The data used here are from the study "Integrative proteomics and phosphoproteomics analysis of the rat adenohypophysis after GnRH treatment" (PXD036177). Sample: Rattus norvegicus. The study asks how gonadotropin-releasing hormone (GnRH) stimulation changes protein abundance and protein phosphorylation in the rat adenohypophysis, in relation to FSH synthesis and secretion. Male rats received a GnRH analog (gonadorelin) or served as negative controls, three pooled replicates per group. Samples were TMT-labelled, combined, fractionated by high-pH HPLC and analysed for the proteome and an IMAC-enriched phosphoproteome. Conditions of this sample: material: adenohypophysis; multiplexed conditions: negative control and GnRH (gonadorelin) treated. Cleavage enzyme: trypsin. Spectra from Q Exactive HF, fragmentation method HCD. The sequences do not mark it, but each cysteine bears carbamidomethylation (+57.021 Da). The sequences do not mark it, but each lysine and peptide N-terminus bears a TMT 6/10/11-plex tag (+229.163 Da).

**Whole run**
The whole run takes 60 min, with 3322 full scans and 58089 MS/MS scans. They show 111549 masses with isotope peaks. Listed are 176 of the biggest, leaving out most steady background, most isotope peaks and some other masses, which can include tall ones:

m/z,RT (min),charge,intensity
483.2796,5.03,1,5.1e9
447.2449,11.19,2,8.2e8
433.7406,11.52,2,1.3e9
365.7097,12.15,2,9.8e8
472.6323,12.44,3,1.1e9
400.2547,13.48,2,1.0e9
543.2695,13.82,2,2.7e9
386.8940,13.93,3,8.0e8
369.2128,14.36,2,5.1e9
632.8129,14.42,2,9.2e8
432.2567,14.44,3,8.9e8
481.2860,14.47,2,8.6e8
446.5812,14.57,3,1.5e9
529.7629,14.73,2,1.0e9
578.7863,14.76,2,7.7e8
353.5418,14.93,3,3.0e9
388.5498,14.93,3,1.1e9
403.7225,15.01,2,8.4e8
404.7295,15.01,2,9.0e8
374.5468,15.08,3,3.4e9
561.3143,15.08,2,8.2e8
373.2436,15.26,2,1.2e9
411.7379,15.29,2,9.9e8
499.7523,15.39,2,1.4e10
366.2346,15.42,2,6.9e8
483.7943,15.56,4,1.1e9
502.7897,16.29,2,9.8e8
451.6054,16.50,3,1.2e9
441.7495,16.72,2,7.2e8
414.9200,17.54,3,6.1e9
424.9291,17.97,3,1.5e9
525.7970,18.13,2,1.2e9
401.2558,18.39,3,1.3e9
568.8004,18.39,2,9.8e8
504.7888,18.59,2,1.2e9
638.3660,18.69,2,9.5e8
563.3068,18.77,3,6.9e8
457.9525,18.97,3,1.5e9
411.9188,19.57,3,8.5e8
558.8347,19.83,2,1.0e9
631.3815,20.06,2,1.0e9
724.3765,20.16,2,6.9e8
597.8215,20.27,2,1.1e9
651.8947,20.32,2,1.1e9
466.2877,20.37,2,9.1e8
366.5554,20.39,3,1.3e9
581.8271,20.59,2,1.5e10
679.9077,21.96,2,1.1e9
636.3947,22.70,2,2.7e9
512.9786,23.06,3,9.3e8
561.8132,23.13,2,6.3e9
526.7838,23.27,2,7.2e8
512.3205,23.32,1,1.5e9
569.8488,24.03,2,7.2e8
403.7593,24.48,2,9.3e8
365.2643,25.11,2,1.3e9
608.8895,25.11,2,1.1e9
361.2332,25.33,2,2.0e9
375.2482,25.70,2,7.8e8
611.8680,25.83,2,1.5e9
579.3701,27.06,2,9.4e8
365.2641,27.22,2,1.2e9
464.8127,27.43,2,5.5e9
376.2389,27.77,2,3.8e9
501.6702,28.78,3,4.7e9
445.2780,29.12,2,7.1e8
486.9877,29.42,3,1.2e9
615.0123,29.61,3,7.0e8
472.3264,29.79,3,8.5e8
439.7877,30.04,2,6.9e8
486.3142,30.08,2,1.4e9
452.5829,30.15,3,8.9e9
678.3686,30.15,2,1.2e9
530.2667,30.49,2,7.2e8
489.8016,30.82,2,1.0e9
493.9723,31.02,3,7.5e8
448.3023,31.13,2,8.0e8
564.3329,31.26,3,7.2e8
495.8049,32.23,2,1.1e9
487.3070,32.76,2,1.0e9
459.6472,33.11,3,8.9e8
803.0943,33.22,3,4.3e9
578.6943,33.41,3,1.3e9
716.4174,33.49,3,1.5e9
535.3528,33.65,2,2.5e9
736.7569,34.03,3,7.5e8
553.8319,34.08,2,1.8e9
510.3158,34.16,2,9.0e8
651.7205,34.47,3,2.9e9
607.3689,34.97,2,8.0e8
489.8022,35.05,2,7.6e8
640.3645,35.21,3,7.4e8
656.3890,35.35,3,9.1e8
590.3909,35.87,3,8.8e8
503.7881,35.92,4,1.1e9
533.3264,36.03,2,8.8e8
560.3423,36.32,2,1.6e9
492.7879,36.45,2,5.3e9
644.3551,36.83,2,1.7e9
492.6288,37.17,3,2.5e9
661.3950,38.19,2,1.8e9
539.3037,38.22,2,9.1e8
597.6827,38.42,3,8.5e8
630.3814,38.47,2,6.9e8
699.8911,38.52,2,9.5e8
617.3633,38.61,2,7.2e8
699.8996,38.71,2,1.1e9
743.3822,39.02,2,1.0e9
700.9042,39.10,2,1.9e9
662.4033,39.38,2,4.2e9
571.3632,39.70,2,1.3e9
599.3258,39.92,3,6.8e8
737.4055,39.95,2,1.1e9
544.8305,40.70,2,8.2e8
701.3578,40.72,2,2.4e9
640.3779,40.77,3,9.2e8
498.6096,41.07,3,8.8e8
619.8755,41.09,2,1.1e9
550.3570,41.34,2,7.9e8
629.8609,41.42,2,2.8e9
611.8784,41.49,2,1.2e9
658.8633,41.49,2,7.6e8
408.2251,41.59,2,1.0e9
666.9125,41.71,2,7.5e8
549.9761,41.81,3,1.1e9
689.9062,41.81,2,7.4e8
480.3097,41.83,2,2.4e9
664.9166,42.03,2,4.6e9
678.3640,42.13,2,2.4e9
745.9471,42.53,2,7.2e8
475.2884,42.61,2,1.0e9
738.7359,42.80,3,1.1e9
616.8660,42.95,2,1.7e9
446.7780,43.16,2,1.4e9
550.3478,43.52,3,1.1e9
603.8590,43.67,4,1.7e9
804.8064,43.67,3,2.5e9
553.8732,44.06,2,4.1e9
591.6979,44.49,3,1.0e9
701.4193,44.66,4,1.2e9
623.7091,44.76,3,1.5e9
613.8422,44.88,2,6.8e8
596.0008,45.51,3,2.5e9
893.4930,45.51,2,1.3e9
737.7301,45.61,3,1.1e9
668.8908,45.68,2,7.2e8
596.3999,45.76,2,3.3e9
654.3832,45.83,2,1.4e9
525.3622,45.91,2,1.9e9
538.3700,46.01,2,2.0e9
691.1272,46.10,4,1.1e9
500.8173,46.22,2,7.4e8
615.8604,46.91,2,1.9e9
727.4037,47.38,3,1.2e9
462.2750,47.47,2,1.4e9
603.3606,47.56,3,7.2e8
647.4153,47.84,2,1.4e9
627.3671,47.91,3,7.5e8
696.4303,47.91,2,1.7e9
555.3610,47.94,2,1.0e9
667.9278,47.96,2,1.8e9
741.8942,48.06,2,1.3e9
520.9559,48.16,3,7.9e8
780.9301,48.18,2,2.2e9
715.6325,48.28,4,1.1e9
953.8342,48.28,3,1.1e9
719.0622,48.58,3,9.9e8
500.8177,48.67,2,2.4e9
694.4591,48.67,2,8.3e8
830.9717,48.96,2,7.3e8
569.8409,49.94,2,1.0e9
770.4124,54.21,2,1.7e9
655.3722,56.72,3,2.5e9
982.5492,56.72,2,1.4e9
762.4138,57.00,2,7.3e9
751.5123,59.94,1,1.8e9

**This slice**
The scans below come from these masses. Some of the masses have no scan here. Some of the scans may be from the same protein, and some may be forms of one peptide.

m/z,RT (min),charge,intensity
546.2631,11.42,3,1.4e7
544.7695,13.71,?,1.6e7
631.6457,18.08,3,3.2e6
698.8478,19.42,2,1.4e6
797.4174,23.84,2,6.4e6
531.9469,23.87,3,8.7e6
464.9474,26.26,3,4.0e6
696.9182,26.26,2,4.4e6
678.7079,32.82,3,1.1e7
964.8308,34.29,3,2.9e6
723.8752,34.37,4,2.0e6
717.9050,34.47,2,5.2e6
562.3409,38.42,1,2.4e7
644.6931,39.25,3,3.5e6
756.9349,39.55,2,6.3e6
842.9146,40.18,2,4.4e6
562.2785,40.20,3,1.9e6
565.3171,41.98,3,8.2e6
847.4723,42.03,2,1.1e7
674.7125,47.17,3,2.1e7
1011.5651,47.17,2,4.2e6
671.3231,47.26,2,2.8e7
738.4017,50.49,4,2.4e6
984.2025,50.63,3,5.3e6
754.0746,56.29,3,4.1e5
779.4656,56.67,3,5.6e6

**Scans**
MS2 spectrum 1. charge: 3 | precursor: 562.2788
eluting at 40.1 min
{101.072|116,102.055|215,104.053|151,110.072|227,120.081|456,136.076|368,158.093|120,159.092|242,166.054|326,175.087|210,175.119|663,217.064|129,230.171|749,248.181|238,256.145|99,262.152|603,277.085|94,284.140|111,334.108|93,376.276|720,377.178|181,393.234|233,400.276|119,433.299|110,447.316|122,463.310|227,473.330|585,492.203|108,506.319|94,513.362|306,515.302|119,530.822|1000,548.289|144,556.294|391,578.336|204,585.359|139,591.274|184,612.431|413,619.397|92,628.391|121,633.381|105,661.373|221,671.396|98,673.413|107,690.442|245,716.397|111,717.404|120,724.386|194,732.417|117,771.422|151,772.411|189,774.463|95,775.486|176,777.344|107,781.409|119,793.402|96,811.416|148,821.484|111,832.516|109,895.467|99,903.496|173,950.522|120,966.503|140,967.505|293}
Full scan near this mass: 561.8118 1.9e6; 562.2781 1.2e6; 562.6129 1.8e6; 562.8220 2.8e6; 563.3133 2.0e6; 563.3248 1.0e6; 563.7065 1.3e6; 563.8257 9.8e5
Assigned peaks:
- 230.171: cleaved tag
- 175.119: y1
- 262.152: y2
- 556.294: b2
- 136.076: Y immonium
- 159.092: W immonium
- 393.234: b1
- 724.386: b4
- 591.274: y5
- 377.178: y3
- 811.416: b5
- 158.093: y1-17
- 492.203: y4
- 777.344: y6
- 793.402: b5-18
Proposed sequence: YYPASPWVDN(deam)SR (99%)
Source protein: Voltage-dependent calcium channel subunit alpha-2/delta-1 (Cacna2d1, P54290)

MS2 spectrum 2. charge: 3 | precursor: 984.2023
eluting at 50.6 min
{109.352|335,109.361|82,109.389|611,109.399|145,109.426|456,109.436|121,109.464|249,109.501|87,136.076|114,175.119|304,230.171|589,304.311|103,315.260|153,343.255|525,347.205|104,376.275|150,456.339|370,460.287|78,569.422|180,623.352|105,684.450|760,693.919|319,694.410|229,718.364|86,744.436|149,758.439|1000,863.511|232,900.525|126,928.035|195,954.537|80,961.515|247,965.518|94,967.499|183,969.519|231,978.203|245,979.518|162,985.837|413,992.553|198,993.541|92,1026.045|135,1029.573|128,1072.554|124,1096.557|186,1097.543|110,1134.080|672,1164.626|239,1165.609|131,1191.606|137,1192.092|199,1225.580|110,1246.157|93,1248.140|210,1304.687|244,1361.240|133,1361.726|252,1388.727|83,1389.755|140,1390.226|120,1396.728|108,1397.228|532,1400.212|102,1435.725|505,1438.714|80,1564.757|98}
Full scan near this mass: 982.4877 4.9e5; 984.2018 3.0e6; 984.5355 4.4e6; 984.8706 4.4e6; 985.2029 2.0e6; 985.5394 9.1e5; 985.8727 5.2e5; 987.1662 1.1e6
Assigned peaks:
- 758.439: b9^2
- 684.450: b4
- 1134.080: y17^2
- 230.171: cleaved tag
- 343.255: b1
- 1435.725: y12
- 456.339: b2
- 693.919: b8^2
- 175.119: y1
- 961.515: y14^2
- 978.203: prec-18^3
- 1304.687: y20^2
- 1164.626: b16^2
- 863.511: b11^2
- 1248.140: y19^2
- 992.553: b13^2
- 928.035: b12^2
- 1096.557: y9
- 967.499: y8
- 569.422: b3
- 315.260: a1
- 1191.606: y18^2
- 1026.045: y15^2
- 1029.573: b7
- 900.525: b6
- 1072.554: b14^2
- 136.076: Y immonium
- 1225.580: y10
- 623.352: y5
- 347.205: y3
- 1564.757: y13
- 1246.157: b17^2
- 718.364: y12^2
- 1388.727: b20^2
- 460.287: y4
Proposed sequence: LILDSEEKEPLEECLAYLTAR (99%)
Source protein: FAD synthase (rCG_62600, A6J6F7)

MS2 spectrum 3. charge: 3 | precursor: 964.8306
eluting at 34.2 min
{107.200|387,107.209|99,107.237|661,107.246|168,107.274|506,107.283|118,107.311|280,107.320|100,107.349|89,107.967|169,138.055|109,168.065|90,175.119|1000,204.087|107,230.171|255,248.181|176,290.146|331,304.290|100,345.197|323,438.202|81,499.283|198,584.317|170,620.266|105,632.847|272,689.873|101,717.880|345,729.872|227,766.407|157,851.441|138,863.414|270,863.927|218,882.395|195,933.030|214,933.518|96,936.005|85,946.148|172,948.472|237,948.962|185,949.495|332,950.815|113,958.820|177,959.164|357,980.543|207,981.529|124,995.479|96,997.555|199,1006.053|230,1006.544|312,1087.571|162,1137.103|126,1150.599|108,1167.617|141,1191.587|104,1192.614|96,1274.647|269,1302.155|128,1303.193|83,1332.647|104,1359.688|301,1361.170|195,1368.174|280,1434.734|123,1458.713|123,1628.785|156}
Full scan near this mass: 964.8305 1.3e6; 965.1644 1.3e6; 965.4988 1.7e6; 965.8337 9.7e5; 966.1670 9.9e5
Assigned peaks:
- 175.119: y1
- 959.164: prec-17^3
- 717.880: b13^2
- 949.495: b18^2
- 290.146: y2
- 345.197: b1
- 1359.688: b25^2
- 632.847: b11^2
- 863.414: y16^2
- 1274.647: y25^2
- 230.171: cleaved tag
- 948.472: y18^2
- 1006.053: b19^2
- 729.872: y13^2
- 980.543: b8-17
- 997.555: b8
- 499.283: b8^2
- 882.395: y7
- 958.820: prec-18^3
- 584.317: b10^2
- 1087.571: b20^2
- 766.407: b14^2
- 1628.785: y15
- 1167.617: b10
- 851.441: b16^2
- 1302.155: b24^2
- 1137.103: b21^2
- 1458.713: y13
- 1434.734: b13
- 1150.599: b10-17
- 620.266: y5
- 1191.587: y10
- 995.479: y8
Proposed sequence: DGVGRP(ox)GLP(ox)GPP(ox)GPP(ox)GPVIYVSNEDR (65%)
Source protein: Collagen alpha-1(XVIII) chain (Col18a1, A0A8I6GLR1), if the peptide is right

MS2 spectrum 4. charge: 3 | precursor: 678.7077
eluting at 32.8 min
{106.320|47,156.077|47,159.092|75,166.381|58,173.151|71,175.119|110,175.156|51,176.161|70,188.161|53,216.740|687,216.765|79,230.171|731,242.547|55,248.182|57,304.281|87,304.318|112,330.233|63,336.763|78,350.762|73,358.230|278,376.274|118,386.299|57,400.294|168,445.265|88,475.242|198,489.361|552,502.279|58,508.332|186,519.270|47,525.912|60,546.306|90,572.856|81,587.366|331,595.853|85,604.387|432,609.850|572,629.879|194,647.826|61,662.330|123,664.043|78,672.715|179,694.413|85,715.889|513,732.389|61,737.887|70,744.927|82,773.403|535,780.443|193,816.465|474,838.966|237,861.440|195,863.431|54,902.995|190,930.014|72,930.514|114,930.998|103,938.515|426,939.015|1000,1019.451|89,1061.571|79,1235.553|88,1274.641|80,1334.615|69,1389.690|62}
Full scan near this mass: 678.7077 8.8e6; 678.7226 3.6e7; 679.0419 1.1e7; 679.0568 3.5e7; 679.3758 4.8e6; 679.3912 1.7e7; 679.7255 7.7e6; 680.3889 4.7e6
Assigned peaks:
- 230.171: cleaved tag
- 475.242: y3
- 629.879: b7^2
- 780.443: b10^2
- 508.332: b5^2
- 672.715: prec-18^3
- 400.294: b3^2
- 930.514: b12^2
- 175.119: y1
- 1019.451: y8
- 1235.553: y10
- 572.856: b6^2
- 159.092: W immonium
- 350.762: b2^2
- 1334.615: y11
Proposed sequence: KLVTDENVSDNWR (99%)
Source protein: Low molecular weight phosphotyrosine protein phosphatase (Acp1, P41498)

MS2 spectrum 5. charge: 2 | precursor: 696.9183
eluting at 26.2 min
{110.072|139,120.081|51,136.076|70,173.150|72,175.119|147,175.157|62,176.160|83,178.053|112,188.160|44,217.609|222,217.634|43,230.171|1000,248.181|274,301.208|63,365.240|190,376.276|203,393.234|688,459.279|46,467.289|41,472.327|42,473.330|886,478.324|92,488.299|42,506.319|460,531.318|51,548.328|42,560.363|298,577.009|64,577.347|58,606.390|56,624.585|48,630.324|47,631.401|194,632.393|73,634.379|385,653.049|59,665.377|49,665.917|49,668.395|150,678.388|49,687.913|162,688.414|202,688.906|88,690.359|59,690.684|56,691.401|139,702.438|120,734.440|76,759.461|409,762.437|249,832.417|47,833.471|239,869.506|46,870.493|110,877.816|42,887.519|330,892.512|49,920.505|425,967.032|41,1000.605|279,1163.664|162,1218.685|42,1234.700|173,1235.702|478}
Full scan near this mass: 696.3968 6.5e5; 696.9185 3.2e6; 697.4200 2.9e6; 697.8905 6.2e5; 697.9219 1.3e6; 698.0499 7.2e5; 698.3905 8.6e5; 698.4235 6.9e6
Assigned peaks:
- 230.171: cleaved tag
- 473.330: y2
- 393.234: b1
- 506.319: b2
- 920.505: b7
- 759.461: y6
- 634.379: b3
- 887.519: y7
- 560.363: y3
- 1000.605: y8
- 762.437: b5
- 833.471: b6
- 376.276: y1
- 688.414: prec-18^2 iso1
- 631.401: y4
- 365.240: a1
- 687.913: prec-18^2
- 691.401: b4
- 702.438: y5
- 870.493: y7-17
- 478.324: a2
- 734.440: a5
- 136.076: Y immonium
- 606.390: a3
- 892.512: a7
- 869.506: y7-18
Proposed sequence: YIQGAASPK (99%)
Source protein: Voltage-dependent calcium channel subunit alpha-2/delta-1 (Cacna2d1, P54290)

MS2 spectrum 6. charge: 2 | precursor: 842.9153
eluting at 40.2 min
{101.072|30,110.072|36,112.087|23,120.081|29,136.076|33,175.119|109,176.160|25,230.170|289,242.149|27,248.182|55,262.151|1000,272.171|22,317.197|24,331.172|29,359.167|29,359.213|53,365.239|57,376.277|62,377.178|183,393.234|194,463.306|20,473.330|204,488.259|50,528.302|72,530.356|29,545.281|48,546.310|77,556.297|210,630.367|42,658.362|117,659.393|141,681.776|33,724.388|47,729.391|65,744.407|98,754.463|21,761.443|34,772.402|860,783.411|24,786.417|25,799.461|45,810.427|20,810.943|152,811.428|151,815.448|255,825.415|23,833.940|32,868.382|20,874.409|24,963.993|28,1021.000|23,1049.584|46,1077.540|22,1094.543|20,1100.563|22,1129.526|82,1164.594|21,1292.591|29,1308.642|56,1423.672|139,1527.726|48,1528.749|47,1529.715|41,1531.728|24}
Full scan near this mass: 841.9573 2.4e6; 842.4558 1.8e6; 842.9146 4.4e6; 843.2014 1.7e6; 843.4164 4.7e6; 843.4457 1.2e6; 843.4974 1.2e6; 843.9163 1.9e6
The same neutral mass as scan 1, at another charge and at about the same time. Shared peaks include scan 1's b1, b2, b4, y1, y2 and y3.
Assigned peaks:
- 262.151: y2
- 230.170: cleaved tag
- 556.297: b2
- 393.234: b1
- 377.178: y3
- 1423.672: b10
- 175.119: y1
- 1129.526: y10
- 528.302: a2
- 365.239: a1
- 1308.642: b9
- 724.388: b4
- 136.076: Y immonium
- 1292.591: y11
- 359.167: y3-18
- 874.409: y7
- 112.087: R-17 immonium
- 1094.543: b7
Proposed sequence: YYPASPWVDN(deam)SR (99%)
Source protein: Voltage-dependent calcium channel subunit alpha-2/delta-1 (Cacna2d1, P54290)

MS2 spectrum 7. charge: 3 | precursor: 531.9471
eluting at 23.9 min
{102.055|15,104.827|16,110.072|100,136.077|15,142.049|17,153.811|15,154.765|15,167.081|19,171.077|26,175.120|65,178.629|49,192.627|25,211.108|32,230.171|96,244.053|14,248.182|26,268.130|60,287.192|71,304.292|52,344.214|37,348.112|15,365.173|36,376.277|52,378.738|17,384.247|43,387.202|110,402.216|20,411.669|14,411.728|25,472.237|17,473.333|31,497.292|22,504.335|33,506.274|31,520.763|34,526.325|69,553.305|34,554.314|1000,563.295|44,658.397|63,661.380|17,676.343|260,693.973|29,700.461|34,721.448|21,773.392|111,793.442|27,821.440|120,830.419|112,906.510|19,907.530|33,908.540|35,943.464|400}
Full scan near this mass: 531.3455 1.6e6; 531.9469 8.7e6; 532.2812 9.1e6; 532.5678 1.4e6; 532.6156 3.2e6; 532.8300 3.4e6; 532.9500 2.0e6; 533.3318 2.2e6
Assigned peaks:
- 554.314: b4
- 943.464: y9
- 676.343: y6
- 821.440: b7
- 830.419: y8
- 773.392: y7
- 387.202: y7^2
- 230.171: cleaved tag
- 287.192: b1
- 175.120: y1
- 268.130: internal PP(ox)G
- 563.295: y5
- 384.247: b2
- 520.763: y10^2
- 211.108: internal PP(ox)
- 506.274: y4
- 793.442: a7
- 171.077: internal P(ox)G
- 497.292: b3
- 472.237: y9^2
Proposed sequence: GPP(ox)GPP(ox)GPP(ox)GPSFR (90%)
Source protein: Collagen alpha-1(XVIII) chain (Col18a1, A0A8I6GLR1)

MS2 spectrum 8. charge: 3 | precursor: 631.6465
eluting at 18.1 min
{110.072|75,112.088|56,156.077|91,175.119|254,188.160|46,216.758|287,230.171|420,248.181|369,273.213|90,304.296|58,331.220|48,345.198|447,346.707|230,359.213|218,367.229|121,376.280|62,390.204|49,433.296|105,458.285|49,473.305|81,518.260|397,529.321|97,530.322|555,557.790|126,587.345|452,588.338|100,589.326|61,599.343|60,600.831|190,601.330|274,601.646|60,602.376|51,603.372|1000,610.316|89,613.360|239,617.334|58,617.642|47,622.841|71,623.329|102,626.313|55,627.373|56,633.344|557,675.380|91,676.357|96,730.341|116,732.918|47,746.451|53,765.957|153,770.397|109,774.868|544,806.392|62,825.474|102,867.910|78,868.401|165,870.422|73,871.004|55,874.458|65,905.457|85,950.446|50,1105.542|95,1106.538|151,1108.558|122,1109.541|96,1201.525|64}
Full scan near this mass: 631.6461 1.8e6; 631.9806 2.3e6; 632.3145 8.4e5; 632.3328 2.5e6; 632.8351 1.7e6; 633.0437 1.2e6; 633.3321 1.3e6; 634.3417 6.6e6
Assigned peaks:
- 774.868: y11^2
- 345.198: b1
- 230.171: cleaved tag
- 175.119: y1
- 346.707: y3^2
- 730.341: b5
- 675.380: y3-17
- 1201.525: b9
- 112.088: R-17 immonium
- 950.446: y5-17
Proposed sequence: DPCAGPVCDCKR (90%)
Source protein: Voltage-dependent calcium channel subunit alpha-2/delta-1 (Cacna2d1, P54290)
Another precursor seems to contribute: EVMSPTGSAR [z=2] - b2 458.285, b3 589.326, b4 676.357, b6 874.458, y9 905.457

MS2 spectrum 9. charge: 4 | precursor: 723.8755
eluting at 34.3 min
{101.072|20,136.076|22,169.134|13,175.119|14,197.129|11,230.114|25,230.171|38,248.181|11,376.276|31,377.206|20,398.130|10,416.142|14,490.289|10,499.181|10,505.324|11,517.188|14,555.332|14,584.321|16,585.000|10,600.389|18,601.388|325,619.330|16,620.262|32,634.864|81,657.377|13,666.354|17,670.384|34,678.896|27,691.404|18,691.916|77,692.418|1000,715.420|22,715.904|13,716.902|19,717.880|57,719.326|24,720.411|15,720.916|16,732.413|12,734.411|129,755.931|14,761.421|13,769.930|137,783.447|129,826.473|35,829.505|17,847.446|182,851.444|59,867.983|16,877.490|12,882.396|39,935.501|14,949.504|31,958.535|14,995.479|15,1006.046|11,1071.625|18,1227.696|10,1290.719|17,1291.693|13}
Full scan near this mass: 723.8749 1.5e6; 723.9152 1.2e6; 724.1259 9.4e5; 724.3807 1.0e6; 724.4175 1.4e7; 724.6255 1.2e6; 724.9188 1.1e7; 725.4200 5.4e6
Assigned peaks:
- 851.444: b16^2
- 717.880: b13^2
- 882.396: y7
- 230.171: cleaved tag
- 620.262: y5
- 949.504: b18^2
- 719.326: y6
- 136.076: Y immonium
- 584.321: b10^2
- 995.479: y8
- 175.119: y1
- 1006.046: b19^2
Proposed sequence: DGVGRP(ox)GLP(ox)GPP(ox)GPP(ox)GPVIYVSNEDR (30%)
Source protein: Collagen alpha-1(XVIII) chain (Col18a1, A0A8I6GLR1), if the peptide is right

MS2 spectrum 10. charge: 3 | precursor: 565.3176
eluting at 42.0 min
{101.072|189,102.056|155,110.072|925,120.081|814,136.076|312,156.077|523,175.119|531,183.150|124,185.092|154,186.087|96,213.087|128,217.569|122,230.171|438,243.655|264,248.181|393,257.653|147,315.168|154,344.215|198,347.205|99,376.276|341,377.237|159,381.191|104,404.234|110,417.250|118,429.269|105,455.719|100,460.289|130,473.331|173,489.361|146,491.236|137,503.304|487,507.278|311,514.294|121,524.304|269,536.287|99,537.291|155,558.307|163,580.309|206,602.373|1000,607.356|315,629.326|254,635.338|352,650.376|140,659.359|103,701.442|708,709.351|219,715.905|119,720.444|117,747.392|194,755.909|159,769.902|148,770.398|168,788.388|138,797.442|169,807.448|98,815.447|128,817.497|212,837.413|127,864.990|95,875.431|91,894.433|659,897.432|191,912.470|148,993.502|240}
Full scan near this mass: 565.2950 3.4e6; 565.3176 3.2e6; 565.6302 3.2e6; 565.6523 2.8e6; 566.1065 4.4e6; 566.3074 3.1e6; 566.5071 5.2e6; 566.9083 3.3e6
Assigned peaks:
- 602.373: b4
- 701.442: b5
- 894.433: y7
- 175.119: y1
- 503.304: b3
- 230.171: cleaved tag
- 136.076: Y immonium
- 993.502: y8
- 709.351: y5
- 580.309: y4
- 101.072: Q immonium
- 102.056: E immonium
- 837.413: y6
- 417.250: y3
- 404.234: b2
Proposed sequence: SSVVVVGQEYLER (99%)
Source protein: Acyl-CoA synthetase family member 3 (Acsf3, D3ZUX7)

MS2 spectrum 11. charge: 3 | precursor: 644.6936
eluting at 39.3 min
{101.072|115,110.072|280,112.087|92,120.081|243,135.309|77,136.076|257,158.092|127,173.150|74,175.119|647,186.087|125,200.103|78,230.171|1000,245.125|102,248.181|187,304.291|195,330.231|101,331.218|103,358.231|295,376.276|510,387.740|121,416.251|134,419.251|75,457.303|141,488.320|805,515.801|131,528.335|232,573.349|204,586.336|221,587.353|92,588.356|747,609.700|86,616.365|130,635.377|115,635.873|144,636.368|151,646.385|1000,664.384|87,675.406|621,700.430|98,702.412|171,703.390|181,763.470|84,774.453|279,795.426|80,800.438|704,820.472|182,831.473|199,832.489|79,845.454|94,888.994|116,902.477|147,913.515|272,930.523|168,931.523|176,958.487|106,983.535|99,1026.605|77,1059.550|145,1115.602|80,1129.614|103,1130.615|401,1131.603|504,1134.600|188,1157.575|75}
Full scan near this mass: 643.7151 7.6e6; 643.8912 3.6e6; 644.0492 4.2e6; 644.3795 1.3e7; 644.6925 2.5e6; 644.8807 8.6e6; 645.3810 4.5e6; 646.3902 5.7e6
Assigned peaks:
- 230.171: cleaved tag
- 588.356: y3
- 675.406: b5
- 376.276: y1
- 358.231: b2
- 120.081: F immonium
- 528.335: b4
- 703.390: y4
- 902.477: y7
- 101.072: Q immonium
- 330.231: a2
- 845.454: y6
- 200.103: internal AGA
Proposed sequence: GAGLFVGQAGAADPDK (99%)
Source protein: Collagen alpha-1(XVIII) chain (Col18a1, A0A8I6GLR1)

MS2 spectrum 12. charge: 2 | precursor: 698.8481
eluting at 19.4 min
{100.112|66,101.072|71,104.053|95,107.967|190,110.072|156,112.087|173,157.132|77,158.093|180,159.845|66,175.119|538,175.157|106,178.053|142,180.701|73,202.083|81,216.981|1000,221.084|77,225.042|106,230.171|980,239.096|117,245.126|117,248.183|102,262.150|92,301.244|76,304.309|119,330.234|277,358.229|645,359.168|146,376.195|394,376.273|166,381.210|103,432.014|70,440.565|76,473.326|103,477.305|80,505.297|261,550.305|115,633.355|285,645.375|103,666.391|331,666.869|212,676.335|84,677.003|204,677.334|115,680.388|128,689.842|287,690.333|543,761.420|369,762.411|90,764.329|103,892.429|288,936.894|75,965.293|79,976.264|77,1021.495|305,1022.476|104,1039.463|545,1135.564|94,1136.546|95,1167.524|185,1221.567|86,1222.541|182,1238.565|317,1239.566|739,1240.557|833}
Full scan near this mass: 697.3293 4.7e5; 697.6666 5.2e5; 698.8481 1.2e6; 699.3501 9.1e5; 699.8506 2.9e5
Assigned peaks:
- 230.171: cleaved tag
- 358.229: b1
- 1039.463: y8
- 690.333: prec-17^2
- 175.119: y1
- 376.195: y3
- 761.420: b4
- 1021.495: b6
- 689.842: prec-18^2
- 633.355: b3
- 330.234: a1
- 505.297: b2
- 158.093: y1-17
- 112.087: R-17 immonium
- 359.168: y3-17
- 245.126: y2-17
- 764.329: y6
- 104.053: M immonium
- 262.150: y2
- 477.305: a2
- 101.072: Q immonium
Proposed sequence: QFQQMENSR (99%)
Source protein: A-kinase anchor protein 2 (Akap2, Q5U301)

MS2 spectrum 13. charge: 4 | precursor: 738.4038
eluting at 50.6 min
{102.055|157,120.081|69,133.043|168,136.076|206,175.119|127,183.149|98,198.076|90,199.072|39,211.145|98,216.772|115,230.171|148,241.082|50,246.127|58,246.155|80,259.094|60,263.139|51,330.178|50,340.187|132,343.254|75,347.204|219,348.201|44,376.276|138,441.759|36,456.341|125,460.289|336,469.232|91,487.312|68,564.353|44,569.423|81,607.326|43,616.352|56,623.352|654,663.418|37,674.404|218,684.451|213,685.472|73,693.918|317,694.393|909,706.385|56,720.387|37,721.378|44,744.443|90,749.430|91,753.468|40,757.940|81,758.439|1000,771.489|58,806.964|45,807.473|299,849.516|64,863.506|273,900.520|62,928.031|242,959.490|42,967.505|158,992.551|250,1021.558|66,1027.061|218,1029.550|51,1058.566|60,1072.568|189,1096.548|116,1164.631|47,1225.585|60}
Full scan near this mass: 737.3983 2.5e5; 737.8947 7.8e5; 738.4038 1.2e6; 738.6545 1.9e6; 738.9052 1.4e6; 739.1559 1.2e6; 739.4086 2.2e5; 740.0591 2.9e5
The same neutral mass as scan 2, in a different charge state and at about the same time. The peaks in common include scan 2's b16^2, y1, y3, y4, y5, y8, y9 and y10.
Assigned peaks:
- 758.439: b9^2
- 694.393: y6
- 623.352: y5
- 460.289: y4
- 693.918: b8^2
- 807.473: y7
- 863.506: b11^2
- 992.551: b13^2
- 928.031: b12^2
- 347.204: y3
- 684.451: b4
- 136.076: Y immonium
- 1072.568: b14^2
- 133.043: C(cam) immonium
- 967.505: y8
- 102.055: E immonium
- 230.171: cleaved tag
- 340.187: internal EPL
- 175.119: y1
- 456.341: b2
- 1096.548: y9
- 183.149: internal PL-28
- 211.145: internal PL
- 749.430: b9-18^2
- 469.232: internal EPLE
- 569.423: b3
- 246.155: y2
- 343.254: b1
- 487.312: internal EK
- 900.520: b6
- 259.094: internal EE
- 1225.585: y10
- 771.489: b5
- 616.352: internal EEK
- 330.178: y3-17
- 241.082: internal EE-18
- 1164.631: b16^2
- 806.964: b10^2
- 753.468: b5-18
Proposed sequence: LILDSEEKEPLEECLAYLTAR (99%)
Source protein: FAD synthase (rCG_62600, A6J6F7)

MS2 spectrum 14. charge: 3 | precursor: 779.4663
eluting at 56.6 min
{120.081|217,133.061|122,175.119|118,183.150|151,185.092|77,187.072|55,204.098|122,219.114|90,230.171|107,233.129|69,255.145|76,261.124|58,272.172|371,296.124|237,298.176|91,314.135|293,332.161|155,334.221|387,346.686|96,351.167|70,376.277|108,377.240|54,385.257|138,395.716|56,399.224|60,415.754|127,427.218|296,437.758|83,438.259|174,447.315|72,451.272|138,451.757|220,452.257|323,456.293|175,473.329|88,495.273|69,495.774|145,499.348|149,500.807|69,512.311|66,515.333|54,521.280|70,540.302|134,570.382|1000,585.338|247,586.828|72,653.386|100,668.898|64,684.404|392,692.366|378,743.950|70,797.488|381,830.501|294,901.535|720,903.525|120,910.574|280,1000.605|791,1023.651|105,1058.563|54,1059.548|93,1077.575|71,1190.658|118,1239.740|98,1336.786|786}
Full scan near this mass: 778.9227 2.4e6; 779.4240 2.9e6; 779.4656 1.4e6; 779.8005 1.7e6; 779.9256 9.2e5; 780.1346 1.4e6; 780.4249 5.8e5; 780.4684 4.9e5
Assigned peaks:
- 570.382: b4
- 1000.605: b8
- 1336.786: y12
- 901.535: b7
- 684.404: y6
- 797.488: y7
- 272.172: y2
- 427.218: internal PSEL
- 830.501: b6
- 314.135: internal PSE
- 910.574: y8
- 585.338: y5
- 296.124: internal PSE-18
- 456.293: y4
- 332.161: internal APY
- 499.348: b3
- 385.257: y3
- 540.302: internal PSELL
- 175.119: y1
- 230.171: cleaved tag
- 1023.651: y9
- 653.386: internal PSELLL
- 1239.740: y11
- 185.092: internal PS
- 255.145: y2-17
- 233.129: internal PY-28
- 668.898: y12^2
- 261.124: internal PY
Proposed sequence: GVLAPYAVPSELLLVEAIPR (99%)
Source protein: Acyl-CoA synthetase family member 3 (Acsf3, D3ZUX7)

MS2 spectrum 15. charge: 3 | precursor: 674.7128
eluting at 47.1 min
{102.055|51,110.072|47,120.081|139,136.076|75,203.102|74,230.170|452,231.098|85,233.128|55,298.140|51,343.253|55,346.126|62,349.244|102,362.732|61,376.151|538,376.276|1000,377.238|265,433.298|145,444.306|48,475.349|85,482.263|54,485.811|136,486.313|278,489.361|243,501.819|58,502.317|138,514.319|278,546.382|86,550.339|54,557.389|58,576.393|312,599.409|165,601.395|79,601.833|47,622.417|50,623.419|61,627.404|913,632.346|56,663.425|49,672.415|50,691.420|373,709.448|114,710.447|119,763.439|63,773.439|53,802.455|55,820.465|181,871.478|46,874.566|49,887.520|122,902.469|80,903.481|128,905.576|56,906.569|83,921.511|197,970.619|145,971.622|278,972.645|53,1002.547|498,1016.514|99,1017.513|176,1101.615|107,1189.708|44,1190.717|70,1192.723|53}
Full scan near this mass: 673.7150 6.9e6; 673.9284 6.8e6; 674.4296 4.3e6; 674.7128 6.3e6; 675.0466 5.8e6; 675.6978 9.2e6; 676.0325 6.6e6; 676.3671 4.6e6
Assigned peaks:
- 376.276: y1
- 627.404: b4
- 376.151: internal PYD
- 1002.547: b7
- 230.170: cleaved tag
- 691.420: y4
- 576.393: y3
- 514.319: b3
- 489.361: y2
- 921.511: y6
- 820.465: y5
- 599.409: a4
- 887.520: b6
- 1101.615: b8
- 231.098: internal TE
- 136.076: Y immonium
- 203.102: internal TE-28
- 346.126: internal TED
- 802.455: y5-18
- 343.253: b1
- 102.055: E immonium
Proposed sequence: LGNLPYDVTEDSIK (99%)
Source protein: Eukaryotic translation initiation factor 4B (Eif4b, Q5RKG9)

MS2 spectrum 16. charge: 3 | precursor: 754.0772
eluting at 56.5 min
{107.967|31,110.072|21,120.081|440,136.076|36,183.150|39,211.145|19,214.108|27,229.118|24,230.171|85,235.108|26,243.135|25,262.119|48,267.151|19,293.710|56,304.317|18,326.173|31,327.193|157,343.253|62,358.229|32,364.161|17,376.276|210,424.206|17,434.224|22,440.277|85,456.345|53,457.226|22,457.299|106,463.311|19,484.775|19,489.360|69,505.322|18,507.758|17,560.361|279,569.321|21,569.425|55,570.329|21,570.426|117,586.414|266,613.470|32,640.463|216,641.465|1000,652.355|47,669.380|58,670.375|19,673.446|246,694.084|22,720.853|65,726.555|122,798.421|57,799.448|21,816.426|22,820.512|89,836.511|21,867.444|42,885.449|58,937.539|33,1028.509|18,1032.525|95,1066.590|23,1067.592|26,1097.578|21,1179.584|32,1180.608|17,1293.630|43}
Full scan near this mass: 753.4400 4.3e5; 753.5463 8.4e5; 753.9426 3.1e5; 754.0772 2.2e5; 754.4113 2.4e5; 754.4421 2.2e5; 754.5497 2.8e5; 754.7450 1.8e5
Assigned peaks:
- 120.081: F immonium
- 586.414: y3
- 673.446: y4
- 376.276: y1
- 457.299: b2
- 1032.525: b7
- 820.512: y5
- 230.171: cleaved tag
- 440.277: b2-17
- 489.360: y2
- 669.380: b4
- 885.449: b6
- 798.421: b5
- 293.710: y3^2
- 262.119: internal FN
- 652.355: b4-17
- 1293.630: b9
- 867.444: b6-18
- 183.150: internal PL-28
- 358.229: b1
- 1179.584: b8
- 235.108: internal SF
- 211.145: internal PL
Proposed sequence: QVPN(deam)ESFFNFFSPLK (98%)
Source protein: Nucleosome assembly protein 1-like 4 (Nap1l4, Q5U2Z3)

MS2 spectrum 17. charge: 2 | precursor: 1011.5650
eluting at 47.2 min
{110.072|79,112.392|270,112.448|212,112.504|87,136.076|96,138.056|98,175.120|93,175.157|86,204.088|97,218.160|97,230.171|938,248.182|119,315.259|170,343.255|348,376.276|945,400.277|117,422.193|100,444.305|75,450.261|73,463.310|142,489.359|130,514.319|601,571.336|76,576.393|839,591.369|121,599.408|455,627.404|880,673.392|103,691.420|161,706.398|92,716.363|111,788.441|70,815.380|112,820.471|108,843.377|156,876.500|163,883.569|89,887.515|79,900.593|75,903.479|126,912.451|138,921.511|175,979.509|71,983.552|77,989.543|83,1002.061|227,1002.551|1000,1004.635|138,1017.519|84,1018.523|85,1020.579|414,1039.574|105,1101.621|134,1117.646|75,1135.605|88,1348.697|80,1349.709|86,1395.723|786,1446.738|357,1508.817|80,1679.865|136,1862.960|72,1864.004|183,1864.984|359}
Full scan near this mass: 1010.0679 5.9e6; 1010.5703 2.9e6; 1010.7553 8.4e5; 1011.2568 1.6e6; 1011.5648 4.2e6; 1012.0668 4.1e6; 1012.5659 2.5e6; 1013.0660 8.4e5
Same neutral mass as scan 15, in a different charge state and at about the same time. Shared peaks include scan 15's b7, b8, y1, y2, y3, y4, y5 and y6.
Assigned peaks:
- 1002.551: b7
- 376.276: y1
- 230.171: cleaved tag
- 627.404: b4
- 576.393: y3
- 1395.723: y10
- 514.319: b3
- 599.408: a4
- 1020.579: y7
- 1446.738: b11
- 343.255: b1
- 921.511: y6
- 315.259: a1
- 691.420: y4
- 1679.865: y13
- 1101.621: b8
- 489.359: y2
- 400.277: b2
- 820.471: y5
- 136.076: Y immonium
- 1135.605: y8
- 1508.817: y11
- 887.515: b6
Proposed sequence: LGNLPYDVTEDSIK (99%)
Source protein: Eukaryotic translation initiation factor 4B (Eif4b, Q5RKG9)

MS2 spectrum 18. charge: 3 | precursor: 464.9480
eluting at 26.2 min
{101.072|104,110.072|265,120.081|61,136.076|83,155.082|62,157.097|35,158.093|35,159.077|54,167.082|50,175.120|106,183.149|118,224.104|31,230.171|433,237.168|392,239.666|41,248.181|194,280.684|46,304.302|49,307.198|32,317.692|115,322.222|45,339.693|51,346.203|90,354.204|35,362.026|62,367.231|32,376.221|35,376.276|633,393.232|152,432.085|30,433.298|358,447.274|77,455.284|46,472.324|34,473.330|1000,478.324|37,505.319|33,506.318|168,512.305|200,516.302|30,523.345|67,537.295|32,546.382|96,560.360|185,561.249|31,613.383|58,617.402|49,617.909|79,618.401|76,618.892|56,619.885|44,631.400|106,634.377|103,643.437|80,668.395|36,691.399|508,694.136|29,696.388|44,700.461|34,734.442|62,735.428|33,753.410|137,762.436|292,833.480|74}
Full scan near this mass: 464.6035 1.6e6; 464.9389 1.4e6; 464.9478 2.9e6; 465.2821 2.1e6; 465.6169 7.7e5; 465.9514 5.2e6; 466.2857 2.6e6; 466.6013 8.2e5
The same neutral mass as scan 5, in a different charge state and at about the same time. The peaks in common include scan 5's b3, b4, b5, b6, y1, y2, y3 and y4.
Assigned peaks:
- 473.330: y2
- 376.276: y1
- 691.399: b4
- 230.171: cleaved tag
- 237.168: y2^2
- 762.436: b5
- 560.360: y3
- 506.318: b2
- 393.232: b1
- 631.400: y4
- 101.072: Q immonium
- 634.377: b3
- 136.076: Y immonium
- 833.480: b6
- 734.442: a5
- 613.383: y4-18
- 159.077: internal AS
- 280.684: y3^2
- 478.324: a2
- 307.198: y4-18^2
Proposed sequence: YIQGAASPK (99%)
Source protein: Voltage-dependent calcium channel subunit alpha-2/delta-1 (Cacna2d1, P54290)

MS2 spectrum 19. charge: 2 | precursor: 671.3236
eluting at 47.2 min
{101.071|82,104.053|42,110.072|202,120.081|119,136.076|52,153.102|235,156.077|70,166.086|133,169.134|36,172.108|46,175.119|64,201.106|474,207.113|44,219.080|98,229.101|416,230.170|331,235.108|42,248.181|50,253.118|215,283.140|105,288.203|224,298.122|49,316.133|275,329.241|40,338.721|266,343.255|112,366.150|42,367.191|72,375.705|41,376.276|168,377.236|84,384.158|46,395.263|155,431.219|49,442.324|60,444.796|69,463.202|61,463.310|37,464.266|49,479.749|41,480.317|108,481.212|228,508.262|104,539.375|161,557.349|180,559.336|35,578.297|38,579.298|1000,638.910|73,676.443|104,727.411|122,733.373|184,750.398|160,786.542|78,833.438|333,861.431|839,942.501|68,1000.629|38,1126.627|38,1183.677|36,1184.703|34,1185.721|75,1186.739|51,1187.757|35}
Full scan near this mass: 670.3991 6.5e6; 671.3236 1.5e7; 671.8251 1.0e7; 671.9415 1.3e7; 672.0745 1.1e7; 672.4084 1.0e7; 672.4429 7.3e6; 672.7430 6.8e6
Assigned peaks:
- 579.298: b3
- 861.431: b6
- 833.438: a6
- 230.170: cleaved tag
- 316.133: internal PMS
- 481.212: y4
- 253.118: y2
- 733.373: b5
- 166.086: y1
- 120.081: F immonium
- 283.140: internal PGQ
- 377.236: b1
- 101.071: Q immonium
- 463.202: y4-18
- 298.122: internal PMS-18
- 384.158: y3
- 104.053: M immonium
- 366.150: y3-18
- 235.108: y2-18
Proposed sequence: FSDPGQPMSF (99%)
Source protein: Nucleosome assembly protein 1-like 4 (Nap1l4, Q5U2Z3)

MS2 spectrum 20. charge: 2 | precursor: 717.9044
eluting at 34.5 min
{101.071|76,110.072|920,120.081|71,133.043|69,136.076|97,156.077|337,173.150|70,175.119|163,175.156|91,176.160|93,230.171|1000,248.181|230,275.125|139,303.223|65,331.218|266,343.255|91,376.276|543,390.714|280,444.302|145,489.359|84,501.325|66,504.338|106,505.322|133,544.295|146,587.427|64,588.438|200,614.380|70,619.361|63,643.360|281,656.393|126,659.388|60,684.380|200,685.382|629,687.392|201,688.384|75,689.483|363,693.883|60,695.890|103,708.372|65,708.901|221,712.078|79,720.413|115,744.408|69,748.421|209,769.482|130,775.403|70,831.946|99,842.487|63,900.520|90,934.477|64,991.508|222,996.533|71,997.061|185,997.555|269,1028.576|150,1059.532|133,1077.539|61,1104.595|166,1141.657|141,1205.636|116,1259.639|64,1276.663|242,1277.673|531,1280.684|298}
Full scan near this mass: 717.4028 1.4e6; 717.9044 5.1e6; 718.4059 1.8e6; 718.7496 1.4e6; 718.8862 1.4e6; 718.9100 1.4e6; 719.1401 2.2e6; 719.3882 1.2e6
Assigned peaks:
- 230.171: cleaved tag
- 376.276: y1
- 331.218: b1
- 991.508: y7
- 708.901: prec-18^2
- 748.421: y4
- 687.392: b5
- 1104.595: y8
- 544.295: y8-17^2
- 444.302: b2
- 505.322: y2
- 1059.532: b8
- 744.408: b6
- 501.325: b3
- 303.223: a1
- 934.477: y6
Proposed sequence: TLGGEGWEK (99%)
Source protein: FAD synthase (rCG_62600, A6J6F7)

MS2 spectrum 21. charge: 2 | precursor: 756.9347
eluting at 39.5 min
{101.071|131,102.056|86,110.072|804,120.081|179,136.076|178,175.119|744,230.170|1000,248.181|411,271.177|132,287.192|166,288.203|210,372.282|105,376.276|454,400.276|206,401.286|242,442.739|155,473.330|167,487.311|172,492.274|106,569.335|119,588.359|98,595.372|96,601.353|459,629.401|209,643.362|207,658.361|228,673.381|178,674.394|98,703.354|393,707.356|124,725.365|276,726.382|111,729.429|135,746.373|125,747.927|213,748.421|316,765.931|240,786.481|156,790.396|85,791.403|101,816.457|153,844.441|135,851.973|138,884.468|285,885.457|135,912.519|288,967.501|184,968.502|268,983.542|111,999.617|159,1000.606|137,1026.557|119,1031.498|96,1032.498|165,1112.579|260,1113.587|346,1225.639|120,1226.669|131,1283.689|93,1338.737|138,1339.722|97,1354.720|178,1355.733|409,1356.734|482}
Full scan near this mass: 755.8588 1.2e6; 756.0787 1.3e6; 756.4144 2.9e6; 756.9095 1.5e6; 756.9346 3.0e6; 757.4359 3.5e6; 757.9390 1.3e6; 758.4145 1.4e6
Assigned peaks:
- 230.170: cleaved tag
- 175.119: y1
- 601.353: b4
- 1113.587: y10
- 748.421: prec-17^2
- 912.519: y8
- 884.468: b7
- 1112.579: b9
- 401.286: y3
- 747.927: prec-18^2
- 288.203: y2
- 629.401: y5
- 400.276: b2
- 487.311: b3
- 287.192: b1
- 1338.737: b11
- 271.177: y2-17
- 1226.669: y11
- 1026.557: y9
- 983.542: b8
- 372.282: a2
- 102.056: E immonium
Proposed sequence: GLSNPGEVEILR (99%)
Source protein: Retinoic acid receptor RXR-beta (Rxrb, P49743)

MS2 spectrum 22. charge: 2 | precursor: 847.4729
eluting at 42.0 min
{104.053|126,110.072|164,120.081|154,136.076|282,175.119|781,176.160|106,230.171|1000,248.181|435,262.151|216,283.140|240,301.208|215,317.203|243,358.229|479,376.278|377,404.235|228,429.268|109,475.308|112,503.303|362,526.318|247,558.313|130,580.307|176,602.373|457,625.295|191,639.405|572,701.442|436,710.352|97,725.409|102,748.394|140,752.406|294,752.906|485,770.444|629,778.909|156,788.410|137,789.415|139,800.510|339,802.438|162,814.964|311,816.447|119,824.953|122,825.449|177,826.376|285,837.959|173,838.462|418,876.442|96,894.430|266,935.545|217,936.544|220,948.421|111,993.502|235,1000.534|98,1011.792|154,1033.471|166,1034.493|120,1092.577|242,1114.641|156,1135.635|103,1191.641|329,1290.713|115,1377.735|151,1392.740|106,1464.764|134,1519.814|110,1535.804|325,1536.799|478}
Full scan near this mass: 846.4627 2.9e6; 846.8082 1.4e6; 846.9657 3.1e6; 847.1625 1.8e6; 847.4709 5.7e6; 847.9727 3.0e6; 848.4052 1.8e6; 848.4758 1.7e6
Same neutral mass as scan 10, at another charge and at about the same time. Shared peaks include scan 10's b2, b3, b4, b5, y1, y4, y7 and y8.
Assigned peaks:
- 230.171: cleaved tag
- 175.119: y1
- 602.373: b4
- 701.442: b5
- 838.462: prec-18^2
- 503.303: b3
- 800.510: b6
- 1191.641: y10
- 136.076: Y immonium
- 894.430: y7
- 317.203: b1
- 1092.577: y9
- 993.502: y8
- 404.235: b2
- 580.307: y4
- 1114.641: b9
- 1377.735: y12
- 1290.713: y11
- 475.308: a3
- 1519.814: b12
Proposed sequence: SSVVVVGQEYLER (99%)
Source protein: Acyl-CoA synthetase family member 3 (Acsf3, D3ZUX7)

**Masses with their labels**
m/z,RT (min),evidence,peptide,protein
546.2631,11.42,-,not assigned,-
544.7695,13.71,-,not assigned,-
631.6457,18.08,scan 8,DPCAGPVCDCKR,Cacna2d1
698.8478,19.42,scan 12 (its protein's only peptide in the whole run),QFQQMENSR,Akap2 (rests on one peptide)
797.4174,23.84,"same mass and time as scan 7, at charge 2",GPP(ox)GPP(ox)GPP(ox)GPSFR,Col18a1
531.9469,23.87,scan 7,GPP(ox)GPP(ox)GPP(ox)GPSFR,Col18a1
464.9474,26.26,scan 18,YIQGAASPK,Cacna2d1
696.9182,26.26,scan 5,YIQGAASPK,Cacna2d1
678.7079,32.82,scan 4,KLVTDENVSDNWR,Acp1
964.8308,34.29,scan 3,DGVGRP(ox)GLP(ox)GPP(ox)GPP(ox)GPVIYVSNEDR (uncertain),"Col18a1, if the peptide is right"
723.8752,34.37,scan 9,DGVGRP(ox)GLP(ox)GPP(ox)GPP(ox)GPVIYVSNEDR (only a guess),"Col18a1, if the peptide is right"
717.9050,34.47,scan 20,TLGGEGWEK,FAD synthase (A6J6F7)
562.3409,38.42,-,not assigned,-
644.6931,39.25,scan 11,GAGLFVGQAGAADPDK,Col18a1
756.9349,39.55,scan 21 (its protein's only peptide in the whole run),GLSNPGEVEILR,Rxrb (rests on one peptide)
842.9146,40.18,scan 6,YYPASPWVDN(deam)SR,Cacna2d1
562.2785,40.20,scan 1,YYPASPWVDN(deam)SR,Cacna2d1
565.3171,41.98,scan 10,SSVVVVGQEYLER,Acsf3
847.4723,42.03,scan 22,SSVVVVGQEYLER,Acsf3
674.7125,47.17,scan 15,LGNLPYDVTEDSIK,Eif4b
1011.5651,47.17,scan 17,LGNLPYDVTEDSIK,Eif4b
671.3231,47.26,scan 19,FSDPGQPMSF,Nap1l4
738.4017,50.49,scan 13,LILDSEEKEPLEECLAYLTAR,FAD synthase (A6J6F7)
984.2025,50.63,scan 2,LILDSEEKEPLEECLAYLTAR,FAD synthase (A6J6F7)
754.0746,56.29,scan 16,QVPN(deam)ESFFNFFSPLK,Nap1l4
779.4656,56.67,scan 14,GVLAPYAVPSELLLVEAIPR,Acsf3

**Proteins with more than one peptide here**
- Scans 1, 5, 6, 8 and 18: 3 peptides of Voltage-dependent calcium channel subunit alpha-2/delta-1 (Cacna2d1, P54290). These scans cover residues 216-227, 243-251 and 820-831 of its 1091 residues.
- Scans 2, 13 and 20: 2 peptides of FAD synthase (rCG_62600, A6J6F7). These scans cover residues 114-122 and 228-248 of its 552 residues.
- Scans 7 and 11: 2 peptides of Collagen alpha-1(XVIII) chain (Col18a1, A0A8I6GLR1). These scans cover residues 657-672 and 891-904 of its 1785 residues. Scans 3 and 9 may belong here too.
- Scans 10, 14 and 22: 2 peptides of Acyl-CoA synthetase family member 3 (Acsf3, D3ZUX7). These scans cover residues 226-238 and 620-639 of its 666 residues.
- Scans 16 and 19: 2 peptides of Nucleosome assembly protein 1-like 4 (Nap1l4, Q5U2Z3). These scans cover residues 195-204 and 283-297 of its 386 residues.